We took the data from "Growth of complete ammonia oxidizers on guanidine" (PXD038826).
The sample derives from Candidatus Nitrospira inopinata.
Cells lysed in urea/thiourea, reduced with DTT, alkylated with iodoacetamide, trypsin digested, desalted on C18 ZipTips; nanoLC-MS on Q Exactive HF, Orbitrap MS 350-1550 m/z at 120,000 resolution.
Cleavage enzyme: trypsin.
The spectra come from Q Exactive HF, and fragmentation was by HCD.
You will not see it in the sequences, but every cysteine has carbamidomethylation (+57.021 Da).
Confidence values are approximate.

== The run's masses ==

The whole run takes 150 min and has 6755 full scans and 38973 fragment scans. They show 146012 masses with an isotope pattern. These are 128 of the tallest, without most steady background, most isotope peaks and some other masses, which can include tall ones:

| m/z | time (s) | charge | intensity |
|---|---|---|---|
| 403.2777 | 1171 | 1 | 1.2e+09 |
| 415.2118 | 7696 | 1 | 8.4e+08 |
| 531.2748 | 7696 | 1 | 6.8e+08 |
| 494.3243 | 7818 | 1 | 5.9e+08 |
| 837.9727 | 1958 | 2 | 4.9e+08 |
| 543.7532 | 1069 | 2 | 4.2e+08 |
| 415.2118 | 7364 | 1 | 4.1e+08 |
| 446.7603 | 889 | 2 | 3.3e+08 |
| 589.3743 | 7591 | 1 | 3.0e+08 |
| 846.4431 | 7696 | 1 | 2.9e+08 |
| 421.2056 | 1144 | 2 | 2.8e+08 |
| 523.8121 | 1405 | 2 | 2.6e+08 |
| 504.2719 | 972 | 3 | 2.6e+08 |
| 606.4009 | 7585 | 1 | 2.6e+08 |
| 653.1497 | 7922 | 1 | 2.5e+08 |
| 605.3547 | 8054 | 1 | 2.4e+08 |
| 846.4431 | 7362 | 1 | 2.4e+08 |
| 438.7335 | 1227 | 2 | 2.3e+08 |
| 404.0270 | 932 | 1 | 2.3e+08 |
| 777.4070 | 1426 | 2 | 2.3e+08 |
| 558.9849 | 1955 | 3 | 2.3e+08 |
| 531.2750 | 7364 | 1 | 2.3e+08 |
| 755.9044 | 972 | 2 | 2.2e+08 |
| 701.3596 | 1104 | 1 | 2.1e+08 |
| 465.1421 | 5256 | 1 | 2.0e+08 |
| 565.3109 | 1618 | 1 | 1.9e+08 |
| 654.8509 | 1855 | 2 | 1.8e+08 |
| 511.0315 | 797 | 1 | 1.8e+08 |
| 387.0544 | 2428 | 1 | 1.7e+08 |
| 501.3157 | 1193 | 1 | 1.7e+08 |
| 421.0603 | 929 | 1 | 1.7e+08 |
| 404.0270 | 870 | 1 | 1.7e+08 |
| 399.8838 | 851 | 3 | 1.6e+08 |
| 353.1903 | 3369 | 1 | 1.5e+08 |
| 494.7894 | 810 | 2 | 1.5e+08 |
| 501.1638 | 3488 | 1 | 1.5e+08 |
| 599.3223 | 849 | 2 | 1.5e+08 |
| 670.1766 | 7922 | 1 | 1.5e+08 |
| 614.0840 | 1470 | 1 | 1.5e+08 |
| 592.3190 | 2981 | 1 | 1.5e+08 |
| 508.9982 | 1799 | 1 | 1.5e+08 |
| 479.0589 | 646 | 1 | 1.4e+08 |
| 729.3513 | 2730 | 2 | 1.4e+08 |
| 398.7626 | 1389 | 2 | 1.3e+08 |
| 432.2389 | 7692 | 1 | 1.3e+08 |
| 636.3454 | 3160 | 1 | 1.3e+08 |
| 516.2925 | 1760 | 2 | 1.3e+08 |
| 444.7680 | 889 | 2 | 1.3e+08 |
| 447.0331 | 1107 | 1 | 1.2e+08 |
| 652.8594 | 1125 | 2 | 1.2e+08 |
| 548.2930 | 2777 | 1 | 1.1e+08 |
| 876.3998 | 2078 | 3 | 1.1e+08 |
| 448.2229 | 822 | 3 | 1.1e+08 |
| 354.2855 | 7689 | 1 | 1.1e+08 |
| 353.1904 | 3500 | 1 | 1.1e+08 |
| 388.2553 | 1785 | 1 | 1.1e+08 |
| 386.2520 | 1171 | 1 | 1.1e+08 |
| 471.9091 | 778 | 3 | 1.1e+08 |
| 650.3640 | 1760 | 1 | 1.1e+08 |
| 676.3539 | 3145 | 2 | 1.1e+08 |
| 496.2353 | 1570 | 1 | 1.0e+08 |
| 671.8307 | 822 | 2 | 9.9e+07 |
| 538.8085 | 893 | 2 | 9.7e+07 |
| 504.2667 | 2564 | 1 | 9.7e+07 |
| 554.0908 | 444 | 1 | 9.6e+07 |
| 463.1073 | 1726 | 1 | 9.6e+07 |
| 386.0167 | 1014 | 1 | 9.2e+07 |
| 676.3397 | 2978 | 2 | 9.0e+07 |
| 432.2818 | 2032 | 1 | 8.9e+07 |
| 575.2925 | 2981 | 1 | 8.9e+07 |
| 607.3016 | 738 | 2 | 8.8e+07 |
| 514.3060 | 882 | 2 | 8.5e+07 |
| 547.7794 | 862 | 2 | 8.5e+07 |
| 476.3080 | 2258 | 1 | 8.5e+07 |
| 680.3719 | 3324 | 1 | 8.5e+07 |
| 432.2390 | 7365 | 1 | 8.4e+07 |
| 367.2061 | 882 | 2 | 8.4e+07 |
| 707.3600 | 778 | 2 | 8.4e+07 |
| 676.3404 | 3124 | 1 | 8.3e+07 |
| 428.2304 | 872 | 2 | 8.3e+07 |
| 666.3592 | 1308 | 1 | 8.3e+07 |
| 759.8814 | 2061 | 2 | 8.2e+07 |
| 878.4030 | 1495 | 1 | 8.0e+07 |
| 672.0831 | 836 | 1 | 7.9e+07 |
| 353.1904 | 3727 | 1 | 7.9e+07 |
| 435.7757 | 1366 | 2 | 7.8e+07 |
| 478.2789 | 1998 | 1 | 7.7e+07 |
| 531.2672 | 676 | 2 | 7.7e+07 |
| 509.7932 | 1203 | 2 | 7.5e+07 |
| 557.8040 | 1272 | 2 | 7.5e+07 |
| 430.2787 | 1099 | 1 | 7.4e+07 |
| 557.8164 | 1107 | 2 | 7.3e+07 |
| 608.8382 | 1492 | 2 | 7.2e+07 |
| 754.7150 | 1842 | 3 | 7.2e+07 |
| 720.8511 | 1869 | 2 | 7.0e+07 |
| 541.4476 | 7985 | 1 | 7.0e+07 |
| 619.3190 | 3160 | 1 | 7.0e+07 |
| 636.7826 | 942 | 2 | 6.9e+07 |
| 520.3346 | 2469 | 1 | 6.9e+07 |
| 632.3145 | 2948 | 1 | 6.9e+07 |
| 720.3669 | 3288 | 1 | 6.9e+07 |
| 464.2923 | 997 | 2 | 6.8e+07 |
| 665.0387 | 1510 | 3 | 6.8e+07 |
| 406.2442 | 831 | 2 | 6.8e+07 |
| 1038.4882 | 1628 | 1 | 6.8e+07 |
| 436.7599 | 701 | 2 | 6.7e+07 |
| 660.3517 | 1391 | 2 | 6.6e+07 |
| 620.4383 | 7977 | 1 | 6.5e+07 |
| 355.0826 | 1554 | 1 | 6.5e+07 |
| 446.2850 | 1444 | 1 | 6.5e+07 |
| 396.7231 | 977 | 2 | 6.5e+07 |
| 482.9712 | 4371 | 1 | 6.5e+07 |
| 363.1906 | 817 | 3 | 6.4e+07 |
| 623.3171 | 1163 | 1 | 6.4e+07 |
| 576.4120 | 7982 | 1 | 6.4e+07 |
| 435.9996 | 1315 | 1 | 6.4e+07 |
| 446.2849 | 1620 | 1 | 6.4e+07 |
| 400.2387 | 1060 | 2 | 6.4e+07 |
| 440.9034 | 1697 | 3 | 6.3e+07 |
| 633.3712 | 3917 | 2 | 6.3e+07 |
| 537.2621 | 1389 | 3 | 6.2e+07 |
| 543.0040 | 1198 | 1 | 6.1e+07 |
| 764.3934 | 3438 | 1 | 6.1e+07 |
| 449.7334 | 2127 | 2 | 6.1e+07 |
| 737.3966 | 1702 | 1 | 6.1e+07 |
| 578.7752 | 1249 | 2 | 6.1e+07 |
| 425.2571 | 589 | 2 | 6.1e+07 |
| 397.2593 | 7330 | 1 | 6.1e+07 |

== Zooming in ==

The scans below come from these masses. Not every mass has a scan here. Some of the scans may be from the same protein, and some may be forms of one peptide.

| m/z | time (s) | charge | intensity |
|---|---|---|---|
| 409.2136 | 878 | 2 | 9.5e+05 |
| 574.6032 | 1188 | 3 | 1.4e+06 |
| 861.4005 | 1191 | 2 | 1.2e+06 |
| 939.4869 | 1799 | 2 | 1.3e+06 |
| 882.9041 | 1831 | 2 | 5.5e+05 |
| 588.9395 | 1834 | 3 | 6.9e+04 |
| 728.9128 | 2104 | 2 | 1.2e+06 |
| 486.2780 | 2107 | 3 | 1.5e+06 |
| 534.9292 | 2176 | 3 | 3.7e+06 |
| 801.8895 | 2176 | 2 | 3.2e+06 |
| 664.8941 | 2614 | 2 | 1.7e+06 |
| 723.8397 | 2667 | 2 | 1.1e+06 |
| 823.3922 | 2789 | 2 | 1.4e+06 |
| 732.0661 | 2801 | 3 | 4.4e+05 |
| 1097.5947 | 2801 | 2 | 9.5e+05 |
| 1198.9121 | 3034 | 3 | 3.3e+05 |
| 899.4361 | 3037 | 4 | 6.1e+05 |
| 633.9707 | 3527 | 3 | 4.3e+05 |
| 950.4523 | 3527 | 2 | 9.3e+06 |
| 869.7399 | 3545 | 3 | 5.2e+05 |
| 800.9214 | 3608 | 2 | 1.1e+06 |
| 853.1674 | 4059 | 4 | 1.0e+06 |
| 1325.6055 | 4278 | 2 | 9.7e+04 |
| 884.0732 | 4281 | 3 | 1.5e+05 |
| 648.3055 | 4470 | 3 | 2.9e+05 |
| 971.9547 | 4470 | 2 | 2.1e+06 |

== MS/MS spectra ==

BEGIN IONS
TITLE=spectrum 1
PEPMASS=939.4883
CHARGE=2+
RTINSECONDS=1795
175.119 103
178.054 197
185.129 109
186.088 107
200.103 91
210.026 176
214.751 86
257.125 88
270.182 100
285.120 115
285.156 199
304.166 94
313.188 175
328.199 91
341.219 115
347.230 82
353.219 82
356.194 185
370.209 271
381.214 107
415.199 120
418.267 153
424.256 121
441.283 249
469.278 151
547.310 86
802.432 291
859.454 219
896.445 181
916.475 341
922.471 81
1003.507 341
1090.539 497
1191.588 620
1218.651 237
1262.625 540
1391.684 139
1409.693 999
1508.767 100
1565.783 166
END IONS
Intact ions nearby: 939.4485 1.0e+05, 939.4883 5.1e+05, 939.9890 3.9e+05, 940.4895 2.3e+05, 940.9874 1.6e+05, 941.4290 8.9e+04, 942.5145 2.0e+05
Match: LAQGVFATSSGGPGTEATVK
How sure: 0.99
Runners-up: none close
Fragment ions:
m/z 185.13: b2
m/z 186.09: int QG
m/z 200.10: int AQ
m/z 257.13: int AQG
m/z 285.16: int QGV
m/z 304.17: int GVF
m/z 313.19: b3
m/z 347.23: y3
m/z 356.19: int AQGV
m/z 370.21: b4
m/z 418.27: y4
m/z 441.28: a5
m/z 469.28: b5
m/z 547.31: y5
m/z 802.43: y8
m/z 859.45: y9
m/z 916.48: y10
m/z 1003.51: y11
m/z 1090.54: y12
m/z 1191.59: y13
m/z 1262.63: y14
m/z 1391.68: y15-H2O
m/z 1409.69: y15
m/z 1508.77: y16
m/z 1565.78: y17

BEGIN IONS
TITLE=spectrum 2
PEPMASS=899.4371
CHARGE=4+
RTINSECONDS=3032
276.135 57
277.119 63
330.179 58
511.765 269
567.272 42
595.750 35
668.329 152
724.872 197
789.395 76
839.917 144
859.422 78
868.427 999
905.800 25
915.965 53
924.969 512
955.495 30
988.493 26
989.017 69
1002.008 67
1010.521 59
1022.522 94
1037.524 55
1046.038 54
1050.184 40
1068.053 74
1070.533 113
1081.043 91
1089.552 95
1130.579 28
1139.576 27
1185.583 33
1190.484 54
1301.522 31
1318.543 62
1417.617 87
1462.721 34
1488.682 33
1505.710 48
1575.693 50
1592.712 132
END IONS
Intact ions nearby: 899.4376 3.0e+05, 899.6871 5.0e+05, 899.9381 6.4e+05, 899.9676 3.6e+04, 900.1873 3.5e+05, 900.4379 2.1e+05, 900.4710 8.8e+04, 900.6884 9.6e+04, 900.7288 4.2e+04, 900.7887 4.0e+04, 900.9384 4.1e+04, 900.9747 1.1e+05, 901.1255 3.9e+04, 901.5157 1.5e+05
Match: GAFENDGFHNTQVSAK(carb)IGTELPTDGRLEFNMR
How sure: 0.40
Runners-up: anything else (0.60)
Fragment ions:
m/z 276.14: b3
m/z 277.12: int FE
m/z 330.18: int SAK(carb)
m/z 511.77: y8²⁺
m/z 567.27: y4
m/z 595.75: b11²⁺
m/z 668.33: y11²⁺
m/z 724.87: y12²⁺
m/z 789.40: y13²⁺
m/z 839.92: y14²⁺
m/z 859.42: y15-H2O²⁺
m/z 868.43: y15²⁺
m/z 915.97: y16-H2O²⁺
m/z 924.97: y16²⁺
m/z 1002.01: y17-NH3²⁺
m/z 1010.52: y17²⁺
m/z 1022.52: y8
m/z 1037.52: y18-NH3²⁺
m/z 1046.04: y18²⁺
m/z 1081.04: y19-NH3²⁺
m/z 1089.55: y19²⁺
m/z 1130.58: y20-NH3²⁺
m/z 1190.48: b11
m/z 1301.52: b12-NH3
m/z 1318.54: b12
m/z 1417.62: b13
m/z 1505.71: b28-H2O²⁺
m/z 1575.69: b15

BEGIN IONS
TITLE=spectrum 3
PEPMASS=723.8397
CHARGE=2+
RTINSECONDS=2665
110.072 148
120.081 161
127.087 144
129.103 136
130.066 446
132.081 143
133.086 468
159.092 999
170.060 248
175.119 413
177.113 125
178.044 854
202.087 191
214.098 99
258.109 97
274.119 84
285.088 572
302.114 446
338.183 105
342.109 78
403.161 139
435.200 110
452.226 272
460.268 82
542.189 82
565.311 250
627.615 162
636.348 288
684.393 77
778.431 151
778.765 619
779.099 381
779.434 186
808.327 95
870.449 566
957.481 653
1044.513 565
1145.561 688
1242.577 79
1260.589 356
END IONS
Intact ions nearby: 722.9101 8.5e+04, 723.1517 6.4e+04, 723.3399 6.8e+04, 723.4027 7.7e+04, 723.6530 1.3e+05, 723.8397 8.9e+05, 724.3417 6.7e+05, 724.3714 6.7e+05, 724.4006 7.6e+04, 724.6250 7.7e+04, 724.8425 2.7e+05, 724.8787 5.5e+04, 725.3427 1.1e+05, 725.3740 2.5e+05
Match: WDTSSFSAINYR
How sure: 0.99
Runners-up: none close
Fragment ions:
m/z 120.08: imm F
m/z 159.09: imm W
m/z 175.12: y1
m/z 274.12: a2
m/z 302.11: b2
m/z 338.18: y2
m/z 403.16: b3
m/z 435.20: y3-NH3
m/z 452.23: y3
m/z 565.31: y4
m/z 636.35: y5
m/z 870.45: y7
m/z 957.48: y8
m/z 1044.51: y9
m/z 1145.56: y10
m/z 1242.58: y11-H2O
m/z 1260.59: y11

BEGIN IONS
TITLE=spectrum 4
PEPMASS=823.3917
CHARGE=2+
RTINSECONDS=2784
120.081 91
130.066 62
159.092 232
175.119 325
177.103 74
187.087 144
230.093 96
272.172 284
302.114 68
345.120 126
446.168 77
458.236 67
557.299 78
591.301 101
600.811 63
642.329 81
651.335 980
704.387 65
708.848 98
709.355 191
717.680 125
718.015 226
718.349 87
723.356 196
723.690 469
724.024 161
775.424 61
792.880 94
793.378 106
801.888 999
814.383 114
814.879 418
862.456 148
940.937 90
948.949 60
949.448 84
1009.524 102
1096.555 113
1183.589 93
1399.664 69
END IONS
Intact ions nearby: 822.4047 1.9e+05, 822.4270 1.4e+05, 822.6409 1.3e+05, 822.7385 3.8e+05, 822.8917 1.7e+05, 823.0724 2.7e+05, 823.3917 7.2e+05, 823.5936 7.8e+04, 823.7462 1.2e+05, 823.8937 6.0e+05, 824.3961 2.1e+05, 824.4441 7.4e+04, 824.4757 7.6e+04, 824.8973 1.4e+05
Match: (carb)-WDTSSFSAINYRR
How sure: 0.40
Runners-up: anything else (0.60)
Fragment ions:
m/z 120.08: imm F
m/z 159.09: imm W
m/z 175.12: y1
m/z 230.09: b1
m/z 345.12: b2
m/z 446.17: b3
m/z 557.30: y9²⁺
m/z 591.30: y4-NH3
m/z 600.81: y10²⁺
m/z 642.33: y11-H2O²⁺
m/z 651.34: y11²⁺
m/z 704.39: y5-NH3
m/z 708.85: y12²⁺
m/z 775.42: y6-NH3
m/z 814.38: precursor-H2O²⁺
m/z 814.88: precursor-NH3²⁺
m/z 862.46: y7-NH3
m/z 1009.52: y8-NH3
m/z 1096.56: y9-NH3
m/z 1183.59: y10-NH3
m/z 1399.66: y12-NH3

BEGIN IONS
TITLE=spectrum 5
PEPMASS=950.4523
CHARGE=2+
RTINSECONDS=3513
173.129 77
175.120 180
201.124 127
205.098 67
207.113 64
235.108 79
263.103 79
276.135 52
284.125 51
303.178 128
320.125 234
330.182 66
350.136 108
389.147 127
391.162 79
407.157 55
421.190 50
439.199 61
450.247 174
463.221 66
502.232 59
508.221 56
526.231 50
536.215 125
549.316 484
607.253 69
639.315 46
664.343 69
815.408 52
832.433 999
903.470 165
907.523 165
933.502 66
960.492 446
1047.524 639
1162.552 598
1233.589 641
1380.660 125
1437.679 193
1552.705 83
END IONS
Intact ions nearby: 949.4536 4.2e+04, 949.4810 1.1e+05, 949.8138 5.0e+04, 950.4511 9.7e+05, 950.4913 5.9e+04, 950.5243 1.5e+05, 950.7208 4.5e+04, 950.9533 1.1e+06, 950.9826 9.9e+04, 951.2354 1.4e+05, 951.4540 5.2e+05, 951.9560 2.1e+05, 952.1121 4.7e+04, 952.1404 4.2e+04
Match: LSFDGFADSGAPADVFGAR
How sure: 0.99
Runners-up: none close
Fragment ions:
m/z 173.13: a2
m/z 175.12: y1
m/z 201.12: b2
m/z 205.10: int GF
m/z 207.11: int SF-CO
m/z 235.11: int SF
m/z 263.10: int FD
m/z 276.14: int GFA
m/z 284.13: int PAD
m/z 303.18: y3
m/z 320.13: int FDG
m/z 330.18: b3-H2O
m/z 350.14: int SFD
m/z 391.16: int DGFA
m/z 407.16: int SFDG
m/z 450.25: y4
m/z 463.22: b4
m/z 502.23: b5-H2O
m/z 549.32: y5
m/z 664.34: y6
m/z 815.41: y8-NH3
m/z 832.43: y8
m/z 903.47: y9
m/z 960.49: y10
m/z 1047.52: y11
m/z 1162.55: y12
m/z 1233.59: y13
m/z 1380.66: y14
m/z 1437.68: y15
m/z 1552.71: y16

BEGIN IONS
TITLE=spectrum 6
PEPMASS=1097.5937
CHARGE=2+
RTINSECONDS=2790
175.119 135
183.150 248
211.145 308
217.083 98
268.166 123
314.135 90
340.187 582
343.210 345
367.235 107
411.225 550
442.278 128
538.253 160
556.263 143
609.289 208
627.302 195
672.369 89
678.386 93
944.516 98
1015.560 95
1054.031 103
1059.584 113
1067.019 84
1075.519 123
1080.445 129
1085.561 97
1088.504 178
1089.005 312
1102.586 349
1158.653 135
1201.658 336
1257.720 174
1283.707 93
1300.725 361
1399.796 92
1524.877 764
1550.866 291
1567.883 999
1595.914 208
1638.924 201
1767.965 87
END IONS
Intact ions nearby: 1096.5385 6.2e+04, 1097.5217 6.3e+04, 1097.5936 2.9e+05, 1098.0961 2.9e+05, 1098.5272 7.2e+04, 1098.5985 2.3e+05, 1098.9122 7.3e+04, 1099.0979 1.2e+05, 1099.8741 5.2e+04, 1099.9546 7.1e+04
Match: SEPLEAPAVVVSATK(carb)TEVPAR
How sure: 0.85
Runners-up: anything else (0.15)
Fragment ions:
m/z 175.12: y1
m/z 183.15: int PL-CO
m/z 211.15: int PL
m/z 217.08: b2
m/z 268.17: int PAV
m/z 314.14: b3
m/z 340.19: int EPL
m/z 343.21: y3
m/z 367.24: int PAVV
m/z 411.23: int PLEA
m/z 442.28: y4
m/z 538.25: b5-H2O
m/z 556.26: b5
m/z 609.29: b6-H2O
m/z 627.30: b6
m/z 672.37: y6
m/z 944.52: y8
m/z 1015.56: y9
m/z 1085.56: y10-NH3
m/z 1102.59: y10
m/z 1201.66: y11
m/z 1283.71: y12-NH3
m/z 1300.73: y12
m/z 1399.80: y13
m/z 1550.87: y15-NH3
m/z 1567.88: y15
m/z 1638.92: y16
m/z 1767.97: y17

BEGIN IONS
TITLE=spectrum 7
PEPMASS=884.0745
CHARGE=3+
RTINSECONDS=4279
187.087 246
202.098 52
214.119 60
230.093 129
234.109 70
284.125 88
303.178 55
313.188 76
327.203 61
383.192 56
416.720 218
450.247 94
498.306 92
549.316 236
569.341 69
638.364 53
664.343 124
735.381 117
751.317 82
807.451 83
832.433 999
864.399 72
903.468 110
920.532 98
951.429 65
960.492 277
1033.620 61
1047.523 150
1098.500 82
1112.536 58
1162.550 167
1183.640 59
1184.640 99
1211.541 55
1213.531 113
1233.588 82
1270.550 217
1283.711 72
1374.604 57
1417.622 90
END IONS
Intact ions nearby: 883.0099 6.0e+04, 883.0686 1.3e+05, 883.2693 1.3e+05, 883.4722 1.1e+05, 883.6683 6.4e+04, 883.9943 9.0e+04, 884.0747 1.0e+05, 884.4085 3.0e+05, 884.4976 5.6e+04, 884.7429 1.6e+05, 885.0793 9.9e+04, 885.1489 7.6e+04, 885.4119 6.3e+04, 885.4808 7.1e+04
Relative to scan 5, this peptide measures about 750.31 Da heavier. Recurring here: that scan's y5, y6, y8, y9, y10, y11, y12 and y13. Moved by the same mass: that scan's b2 to 951.43 (b7 here), b4 to 1213.53 (b9 here).
Match: (carb)-WYDSRLSFDGFADSGAPADVFGAR
How sure: 0.85
Runners-up: anything else (0.15)
Fragment ions:
m/z 202.10: a1
m/z 230.09: b1
m/z 284.13: int PAD
m/z 303.18: y3
m/z 383.19: int PADV
m/z 416.72: y8²⁺
m/z 450.25: y4
m/z 549.32: y5
m/z 664.34: y6
m/z 735.38: y7
m/z 751.32: b5
m/z 832.43: y8
m/z 864.40: b6
m/z 903.47: y9
m/z 951.43: b7
m/z 960.49: y10
m/z 1047.52: y11
m/z 1098.50: b8
m/z 1162.55: y12
m/z 1213.53: b9
m/z 1233.59: y13
m/z 1270.55: b10
m/z 1417.62: b11

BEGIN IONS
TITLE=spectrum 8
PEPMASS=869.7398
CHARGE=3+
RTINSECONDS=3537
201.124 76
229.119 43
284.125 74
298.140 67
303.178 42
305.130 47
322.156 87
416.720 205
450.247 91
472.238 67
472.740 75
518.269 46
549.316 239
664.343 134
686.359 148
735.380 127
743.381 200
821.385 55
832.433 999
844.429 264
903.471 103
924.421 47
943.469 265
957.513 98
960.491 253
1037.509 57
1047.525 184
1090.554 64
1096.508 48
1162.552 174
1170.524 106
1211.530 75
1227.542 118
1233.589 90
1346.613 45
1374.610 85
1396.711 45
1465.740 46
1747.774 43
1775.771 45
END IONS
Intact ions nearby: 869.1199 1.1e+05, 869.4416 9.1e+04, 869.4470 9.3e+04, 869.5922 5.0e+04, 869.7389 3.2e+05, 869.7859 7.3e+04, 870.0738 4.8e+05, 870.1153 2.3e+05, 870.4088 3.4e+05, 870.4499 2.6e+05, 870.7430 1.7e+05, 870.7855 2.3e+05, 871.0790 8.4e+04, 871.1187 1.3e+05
Compared with scan 7, the neutral mass is about 43.00 Da lighter. The peaks in common include that scan's y7, y8, y8²⁺, y9, y10, y11, y12 and y13. Shifted by that mass: that scan's b9 to 1170.52, b10 to 1227.54, b11 to 1374.61.
Match: WYDSRLSFDGFADSGAPADVFGAR
How sure: 0.99
Runners-up: none close
Fragment ions:
m/z 201.12: int LS
m/z 284.13: int PAD
m/z 303.18: y3
m/z 322.16: a2
m/z 416.72: y8²⁺
m/z 450.25: y4
m/z 472.24: y10-NH3²⁺
m/z 472.74: y10-NH3²⁺+i
m/z 549.32: y5
m/z 664.34: y6
m/z 735.38: y7
m/z 832.43: y8
m/z 903.47: y9
m/z 943.47: y10-NH3
m/z 960.49: y10
m/z 1047.53: y11
m/z 1162.55: y12
m/z 1170.52: b9
m/z 1227.54: b10
m/z 1233.59: y13
m/z 1346.61: a11
m/z 1374.61: b11
m/z 1747.77: a16
m/z 1775.77: b16

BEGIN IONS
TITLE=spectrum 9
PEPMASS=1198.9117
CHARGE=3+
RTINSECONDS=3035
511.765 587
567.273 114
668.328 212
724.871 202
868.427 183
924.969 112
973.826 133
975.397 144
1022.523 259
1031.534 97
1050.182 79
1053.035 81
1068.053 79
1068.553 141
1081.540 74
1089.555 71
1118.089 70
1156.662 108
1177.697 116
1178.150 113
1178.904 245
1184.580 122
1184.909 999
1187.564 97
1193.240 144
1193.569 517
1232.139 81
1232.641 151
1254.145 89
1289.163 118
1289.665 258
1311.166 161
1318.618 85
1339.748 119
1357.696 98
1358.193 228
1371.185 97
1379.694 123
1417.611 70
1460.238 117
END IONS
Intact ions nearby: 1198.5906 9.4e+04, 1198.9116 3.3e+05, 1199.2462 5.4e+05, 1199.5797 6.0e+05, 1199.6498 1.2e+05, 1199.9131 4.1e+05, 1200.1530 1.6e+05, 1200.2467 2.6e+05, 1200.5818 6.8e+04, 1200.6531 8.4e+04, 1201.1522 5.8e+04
Match: (carb)-GAFENDGFHNTQVSAKIGTELPTDGRLEFNMR
How sure: 0.35
Runners-up: anything else (0.65)
Fragment ions:
m/z 511.77: y8²⁺
m/z 567.27: y4
m/z 668.33: y11²⁺
m/z 724.87: y12²⁺
m/z 868.43: y15²⁺
m/z 924.97: y16²⁺
m/z 1022.52: y8
m/z 1068.05: y19²⁺
m/z 1068.55: y19²⁺+i
m/z 1193.24: precursor-NH3³⁺
m/z 1193.57: precursor-NH3³⁺+i
m/z 1232.14: y22²⁺
m/z 1232.64: y22²⁺+i
m/z 1289.16: y23²⁺
m/z 1289.67: y23²⁺+i
m/z 1318.62: y11-NH3
m/z 1357.70: y24²⁺
m/z 1358.19: y24²⁺+i

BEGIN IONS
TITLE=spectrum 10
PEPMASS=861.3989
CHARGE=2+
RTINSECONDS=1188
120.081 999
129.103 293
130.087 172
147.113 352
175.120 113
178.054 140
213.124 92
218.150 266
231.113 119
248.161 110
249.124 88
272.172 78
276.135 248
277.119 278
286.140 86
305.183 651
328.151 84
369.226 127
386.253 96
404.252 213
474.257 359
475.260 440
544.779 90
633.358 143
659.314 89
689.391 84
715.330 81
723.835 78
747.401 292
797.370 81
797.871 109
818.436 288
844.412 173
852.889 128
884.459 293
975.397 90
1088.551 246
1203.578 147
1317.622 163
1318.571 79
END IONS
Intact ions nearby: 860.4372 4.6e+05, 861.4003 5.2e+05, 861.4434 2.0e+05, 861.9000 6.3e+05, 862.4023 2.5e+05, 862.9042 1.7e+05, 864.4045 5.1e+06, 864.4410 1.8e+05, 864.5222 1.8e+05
Match: GAFENDGFHNTQVSAK
How sure: 0.99
Runners-up: none close
Fragment ions:
m/z 120.08: imm F
m/z 129.10: y1-H2O
m/z 130.09: y1-NH3
m/z 147.11: y1
m/z 218.15: y2
m/z 249.12: int FE-CO
m/z 276.14: b3
m/z 277.12: int FE
m/z 305.18: y3
m/z 404.25: y4
m/z 544.78: y10²⁺
m/z 633.36: y6
m/z 659.31: y12²⁺
m/z 723.84: y13²⁺
m/z 747.40: y7
m/z 797.37: y14²⁺
m/z 797.87: y14²⁺+i
m/z 852.89: precursor-NH3²⁺
m/z 884.46: y8
m/z 975.40: b9
m/z 1088.55: y10
m/z 1203.58: y11
m/z 1317.62: y12

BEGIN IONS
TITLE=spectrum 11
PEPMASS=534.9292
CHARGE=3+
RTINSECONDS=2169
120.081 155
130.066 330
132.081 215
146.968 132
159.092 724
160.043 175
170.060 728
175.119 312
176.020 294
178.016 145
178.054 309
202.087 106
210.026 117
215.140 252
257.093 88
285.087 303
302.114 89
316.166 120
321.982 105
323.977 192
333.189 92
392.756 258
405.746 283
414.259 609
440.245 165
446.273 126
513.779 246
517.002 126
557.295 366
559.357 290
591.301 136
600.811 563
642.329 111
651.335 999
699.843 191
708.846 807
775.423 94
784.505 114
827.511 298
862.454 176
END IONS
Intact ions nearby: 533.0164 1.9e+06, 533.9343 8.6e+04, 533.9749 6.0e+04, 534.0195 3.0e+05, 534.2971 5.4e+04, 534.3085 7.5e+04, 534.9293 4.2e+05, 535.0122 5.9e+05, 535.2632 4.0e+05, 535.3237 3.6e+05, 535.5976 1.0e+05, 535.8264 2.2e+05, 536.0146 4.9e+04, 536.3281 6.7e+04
Match: WDTSSFSAINYRR
How sure: 0.99
Runners-up: none close
Fragment ions:
m/z 120.08: imm F
m/z 159.09: imm W
m/z 175.12: y1
m/z 302.11: b2
m/z 440.25: y7²⁺
m/z 513.78: y8²⁺
m/z 557.30: y9²⁺
m/z 591.30: y4-NH3
m/z 600.81: y10²⁺
m/z 642.33: y11-H2O²⁺
m/z 651.34: y11²⁺
m/z 699.84: y12-H2O²⁺
m/z 708.85: y12²⁺
m/z 775.42: y6-NH3
m/z 862.45: y7-NH3

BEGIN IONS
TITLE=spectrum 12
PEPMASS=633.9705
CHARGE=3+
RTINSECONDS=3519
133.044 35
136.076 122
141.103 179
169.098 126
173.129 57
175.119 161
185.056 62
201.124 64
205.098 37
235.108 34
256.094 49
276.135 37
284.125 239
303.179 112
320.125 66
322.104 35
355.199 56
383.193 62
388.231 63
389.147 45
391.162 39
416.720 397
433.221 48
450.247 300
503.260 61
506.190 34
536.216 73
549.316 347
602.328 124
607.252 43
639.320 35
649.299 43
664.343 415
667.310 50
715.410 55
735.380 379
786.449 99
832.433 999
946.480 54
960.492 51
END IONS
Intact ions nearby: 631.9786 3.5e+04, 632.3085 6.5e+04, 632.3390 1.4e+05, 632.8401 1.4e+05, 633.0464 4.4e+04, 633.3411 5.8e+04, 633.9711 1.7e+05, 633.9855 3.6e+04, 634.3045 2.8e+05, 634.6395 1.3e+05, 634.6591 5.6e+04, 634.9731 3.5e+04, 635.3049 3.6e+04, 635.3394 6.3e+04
Same neutral mass as scan 5, at another charge and at about the same time. Recurring here: that scan's b2, y1, y3, y4, y5, y6, y8 and y10.
Match: LSFDGFADSGAPADVFGAR
How sure: 0.99
Runners-up: none close
Fragment ions:
m/z 141.10: int AP-CO
m/z 169.10: int AP
m/z 173.13: a2
m/z 175.12: y1
m/z 201.12: b2
m/z 205.10: int GF
m/z 235.11: int SF
m/z 276.14: int GFA
m/z 284.13: int PAD
m/z 303.18: y3
m/z 320.13: int FDG
m/z 383.19: int PADV
m/z 391.16: int DGFA
m/z 416.72: y8²⁺
m/z 433.22: y4-NH3
m/z 450.25: y4
m/z 549.32: y5
m/z 639.32: a6
m/z 649.30: b6-H2O
m/z 664.34: y6
m/z 667.31: b6
m/z 735.38: y7
m/z 832.43: y8
m/z 960.49: y10

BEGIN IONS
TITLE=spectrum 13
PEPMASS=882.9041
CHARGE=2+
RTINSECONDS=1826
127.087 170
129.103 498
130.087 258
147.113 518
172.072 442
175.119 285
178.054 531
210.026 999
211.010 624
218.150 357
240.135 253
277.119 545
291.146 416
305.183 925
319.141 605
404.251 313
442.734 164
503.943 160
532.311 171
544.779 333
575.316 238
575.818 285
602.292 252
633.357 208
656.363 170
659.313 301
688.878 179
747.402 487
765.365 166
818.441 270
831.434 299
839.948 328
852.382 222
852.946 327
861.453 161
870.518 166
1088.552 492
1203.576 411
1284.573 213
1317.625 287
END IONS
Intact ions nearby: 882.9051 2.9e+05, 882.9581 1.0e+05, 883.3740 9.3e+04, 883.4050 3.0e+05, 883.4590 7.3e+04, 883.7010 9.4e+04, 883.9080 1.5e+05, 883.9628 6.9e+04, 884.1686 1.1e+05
Relative to scan 10, this peptide measures about 43.01 Da heavier. Recurring here: that scan's y4, y6, y7, y10, y10²⁺, y11, y12 and y12²⁺. Shifted by that mass: that scan's b3 to 319.14.
Match: (carb)-GAFENDGFHNTQVSAK
How sure: 0.90
Runners-up: none close
Fragment ions:
m/z 129.10: y1-H2O
m/z 130.09: y1-NH3
m/z 147.11: y1
m/z 172.07: b2
m/z 218.15: y2
m/z 277.12: int FE
m/z 291.15: a3
m/z 305.18: y3
m/z 319.14: b3
m/z 404.25: y4
m/z 442.73: y8²⁺
m/z 532.31: y5
m/z 544.78: y10²⁺
m/z 602.29: y11²⁺
m/z 633.36: y6
m/z 659.31: y12²⁺
m/z 747.40: y7
m/z 1088.55: y10
m/z 1203.58: y11
m/z 1317.63: y12

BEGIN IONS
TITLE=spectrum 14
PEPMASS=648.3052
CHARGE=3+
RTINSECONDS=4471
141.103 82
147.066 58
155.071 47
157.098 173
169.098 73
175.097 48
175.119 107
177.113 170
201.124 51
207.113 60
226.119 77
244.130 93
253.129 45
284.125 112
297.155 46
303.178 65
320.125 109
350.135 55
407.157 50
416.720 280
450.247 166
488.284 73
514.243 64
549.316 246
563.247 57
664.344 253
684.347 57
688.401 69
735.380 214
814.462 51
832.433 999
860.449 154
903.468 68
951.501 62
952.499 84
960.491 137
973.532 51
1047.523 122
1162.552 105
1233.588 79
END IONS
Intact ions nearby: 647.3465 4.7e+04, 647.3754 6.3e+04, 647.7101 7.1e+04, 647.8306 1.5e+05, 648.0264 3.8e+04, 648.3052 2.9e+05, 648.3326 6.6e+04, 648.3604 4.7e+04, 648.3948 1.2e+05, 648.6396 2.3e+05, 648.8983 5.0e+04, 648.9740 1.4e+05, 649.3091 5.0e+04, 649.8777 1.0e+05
Compared with scan 5, the neutral mass is about 43.00 Da heavier. Recurring here: scan 5's y5, y6, y8, y9, y10, y11, y12 and y13. Shifted by that mass: scan 5's b2 to 244.13.
Match: (carb)-LSFDGFADSGAPADVFGAR
How sure: 0.85
Runners-up: anything else (0.15)
Fragment ions:
m/z 141.10: int AP-CO
m/z 157.10: b1
m/z 169.10: int AP
m/z 175.12: y1
m/z 226.12: b2-H2O
m/z 244.13: b2
m/z 284.13: int PAD
m/z 297.16: int GAPA
m/z 303.18: y3
m/z 320.13: int FDG
m/z 350.14: int SFD
m/z 407.16: int SFDG
m/z 416.72: y8²⁺
m/z 450.25: y4
m/z 549.32: y5
m/z 563.25: b5
m/z 664.34: y6
m/z 735.38: y7
m/z 832.43: y8
m/z 903.47: y9
m/z 960.49: y10
m/z 1047.52: y11
m/z 1162.55: y12
m/z 1233.59: y13

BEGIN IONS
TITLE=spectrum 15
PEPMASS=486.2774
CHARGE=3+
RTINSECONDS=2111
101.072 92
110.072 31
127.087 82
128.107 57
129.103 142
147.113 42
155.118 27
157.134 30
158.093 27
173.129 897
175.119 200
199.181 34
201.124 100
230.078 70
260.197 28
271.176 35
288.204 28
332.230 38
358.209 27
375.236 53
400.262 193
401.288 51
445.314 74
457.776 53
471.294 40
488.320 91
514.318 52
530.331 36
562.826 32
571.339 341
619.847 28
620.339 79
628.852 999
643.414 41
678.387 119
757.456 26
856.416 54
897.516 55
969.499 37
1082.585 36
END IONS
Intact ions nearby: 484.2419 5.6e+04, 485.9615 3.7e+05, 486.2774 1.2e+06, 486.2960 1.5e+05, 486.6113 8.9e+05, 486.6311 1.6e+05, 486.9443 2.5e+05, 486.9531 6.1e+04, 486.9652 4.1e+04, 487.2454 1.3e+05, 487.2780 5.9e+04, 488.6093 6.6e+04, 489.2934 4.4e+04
Match: TVDNIDRIEILR
How sure: 0.99
Runners-up: none close
Fragment ions:
m/z 158.09: y1-NH3
m/z 173.13: a2
m/z 175.12: y1
m/z 201.12: b2
m/z 230.08: int DN
m/z 271.18: y2-NH3
m/z 288.20: y2
m/z 400.26: y6²⁺
m/z 401.29: y3
m/z 457.78: y7²⁺
m/z 514.32: y8²⁺
m/z 530.33: y4
m/z 562.83: y9-NH3²⁺
m/z 571.34: y9²⁺
m/z 619.85: y10-H2O²⁺
m/z 620.34: y10-NH3²⁺
m/z 628.85: y10²⁺
m/z 643.41: y5
m/z 678.39: y11²⁺
m/z 897.52: y7-NH3

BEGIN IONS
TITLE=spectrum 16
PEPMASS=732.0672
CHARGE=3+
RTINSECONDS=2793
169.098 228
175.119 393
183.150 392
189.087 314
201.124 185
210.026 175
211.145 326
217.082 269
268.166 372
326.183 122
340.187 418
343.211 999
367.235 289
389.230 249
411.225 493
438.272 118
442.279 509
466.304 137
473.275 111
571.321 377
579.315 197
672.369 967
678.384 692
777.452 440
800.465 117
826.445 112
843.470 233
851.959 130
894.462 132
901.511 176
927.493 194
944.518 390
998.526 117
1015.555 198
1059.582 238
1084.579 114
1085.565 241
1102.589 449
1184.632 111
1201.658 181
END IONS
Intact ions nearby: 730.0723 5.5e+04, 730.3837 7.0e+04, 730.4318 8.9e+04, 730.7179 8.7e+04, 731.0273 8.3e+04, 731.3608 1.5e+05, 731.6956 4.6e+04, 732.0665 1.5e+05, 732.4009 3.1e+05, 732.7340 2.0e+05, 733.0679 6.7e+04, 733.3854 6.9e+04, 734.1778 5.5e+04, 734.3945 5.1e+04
The same neutral mass as scan 6, in a different charge state and at about the same time. Shared peaks include scan 6's y1, y3, y4, y6, y8, y9, y10 and y11.
Match: SEPLEAPAVVVSATK(carb)TEVPAR
How sure: 0.90
Runners-up: none close
Fragment ions:
m/z 169.10: int AP
m/z 175.12: y1
m/z 183.15: int PL-CO
m/z 189.09: a2
m/z 211.15: int PL
m/z 217.08: b2
m/z 268.17: int PAV
m/z 326.18: y3-NH3
m/z 340.19: int EPL
m/z 343.21: y3
m/z 367.24: int PAVV
m/z 411.23: int PLEA
m/z 442.28: y4
m/z 466.30: int PAVVV
m/z 571.32: y5
m/z 579.32: int PLEAPA
m/z 672.37: y6
m/z 826.45: y7-NH3
m/z 843.47: y7
m/z 894.46: b9
m/z 927.49: y8-NH3
m/z 944.52: y8
m/z 998.53: y9-NH3
m/z 1015.56: y9
m/z 1084.58: y10-H2O
m/z 1085.57: y10-NH3
m/z 1102.59: y10
m/z 1184.63: y11-NH3
m/z 1201.66: y11

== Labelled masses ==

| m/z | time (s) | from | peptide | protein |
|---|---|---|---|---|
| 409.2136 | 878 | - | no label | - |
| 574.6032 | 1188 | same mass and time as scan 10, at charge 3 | GAFENDGFHNTQVSAK | Putative Vitamin B12 transporter BtuB (A0A0S4L0I7) |
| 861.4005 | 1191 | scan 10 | GAFENDGFHNTQVSAK | Putative Vitamin B12 transporter BtuB (A0A0S4L0I7) |
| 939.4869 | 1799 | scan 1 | LAQGVFATSSGGPGTEATVK | Putative Vitamin B12 transporter BtuB (A0A0S4L0I7) |
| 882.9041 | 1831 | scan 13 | (carb)-GAFENDGFHNTQVSAK | Putative Vitamin B12 transporter BtuB (A0A0S4L0I7) |
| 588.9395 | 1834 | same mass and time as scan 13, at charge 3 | (carb)-GAFENDGFHNTQVSAK | Putative Vitamin B12 transporter BtuB (A0A0S4L0I7) |
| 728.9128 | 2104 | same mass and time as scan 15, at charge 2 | TVDNIDRIEILR | Putative Vitamin B12 transporter BtuB (A0A0S4L0I7) |
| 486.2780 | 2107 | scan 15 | TVDNIDRIEILR | Putative Vitamin B12 transporter BtuB (A0A0S4L0I7) |
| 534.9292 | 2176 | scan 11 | WDTSSFSAINYRR | Putative Vitamin B12 transporter BtuB (A0A0S4L0I7) |
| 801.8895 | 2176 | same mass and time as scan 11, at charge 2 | WDTSSFSAINYRR | Putative Vitamin B12 transporter BtuB (A0A0S4L0I7) |
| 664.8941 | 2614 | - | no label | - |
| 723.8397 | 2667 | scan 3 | WDTSSFSAINYR | Putative Vitamin B12 transporter BtuB (A0A0S4L0I7) |
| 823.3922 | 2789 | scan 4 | (carb)-WDTSSFSAINYRR (only a guess) | Putative Vitamin B12 transporter BtuB (A0A0S4L0I7), if the peptide is right |
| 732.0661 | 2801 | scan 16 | SEPLEAPAVVVSATK(carb)TEVPAR | Putative Vitamin B12 transporter BtuB (A0A0S4L0I7) |
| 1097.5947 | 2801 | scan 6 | SEPLEAPAVVVSATK(carb)TEVPAR | Putative Vitamin B12 transporter BtuB (A0A0S4L0I7) |
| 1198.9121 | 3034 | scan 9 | (carb)-GAFENDGFHNTQVSAKIGTELPTDGRLEFNMR (only a guess) | Putative Vitamin B12 transporter BtuB (A0A0S4L0I7), if the peptide is right |
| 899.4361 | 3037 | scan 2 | GAFENDGFHNTQVSAK(carb)IGTELPTDGRLEFNMR (only a guess) | Putative Vitamin B12 transporter BtuB (A0A0S4L0I7), if the peptide is right |
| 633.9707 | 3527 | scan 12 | LSFDGFADSGAPADVFGAR | Putative Vitamin B12 transporter BtuB (A0A0S4L0I7) |
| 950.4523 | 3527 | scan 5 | LSFDGFADSGAPADVFGAR | Putative Vitamin B12 transporter BtuB (A0A0S4L0I7) |
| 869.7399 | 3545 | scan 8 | WYDSRLSFDGFADSGAPADVFGAR | Putative Vitamin B12 transporter BtuB (A0A0S4L0I7) |
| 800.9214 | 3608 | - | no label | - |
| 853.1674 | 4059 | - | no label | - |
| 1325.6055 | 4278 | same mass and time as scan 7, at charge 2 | (carb)-WYDSRLSFDGFADSGAPADVFGAR | Putative Vitamin B12 transporter BtuB (A0A0S4L0I7) |
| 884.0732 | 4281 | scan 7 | (carb)-WYDSRLSFDGFADSGAPADVFGAR | Putative Vitamin B12 transporter BtuB (A0A0S4L0I7) |
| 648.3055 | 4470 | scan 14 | (carb)-LSFDGFADSGAPADVFGAR | Putative Vitamin B12 transporter BtuB (A0A0S4L0I7) |
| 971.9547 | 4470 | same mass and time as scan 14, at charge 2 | (carb)-LSFDGFADSGAPADVFGAR | Putative Vitamin B12 transporter BtuB (A0A0S4L0I7) |

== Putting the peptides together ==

- Scans 1, 3, 5, 6, 7, 8, 10, 11, 12, 13, 14, 15 and 16: 8 peptides of Putative Vitamin B12 transporter BtuB (NITINOP_2550, A0A0S4L0I7, Candidatus Nitrospira). These scans cover residues 37-57, 85-104, 136-147, 210-238 and 255-278 of its 680 residues. Scans 2, 4 and 9 may belong here too.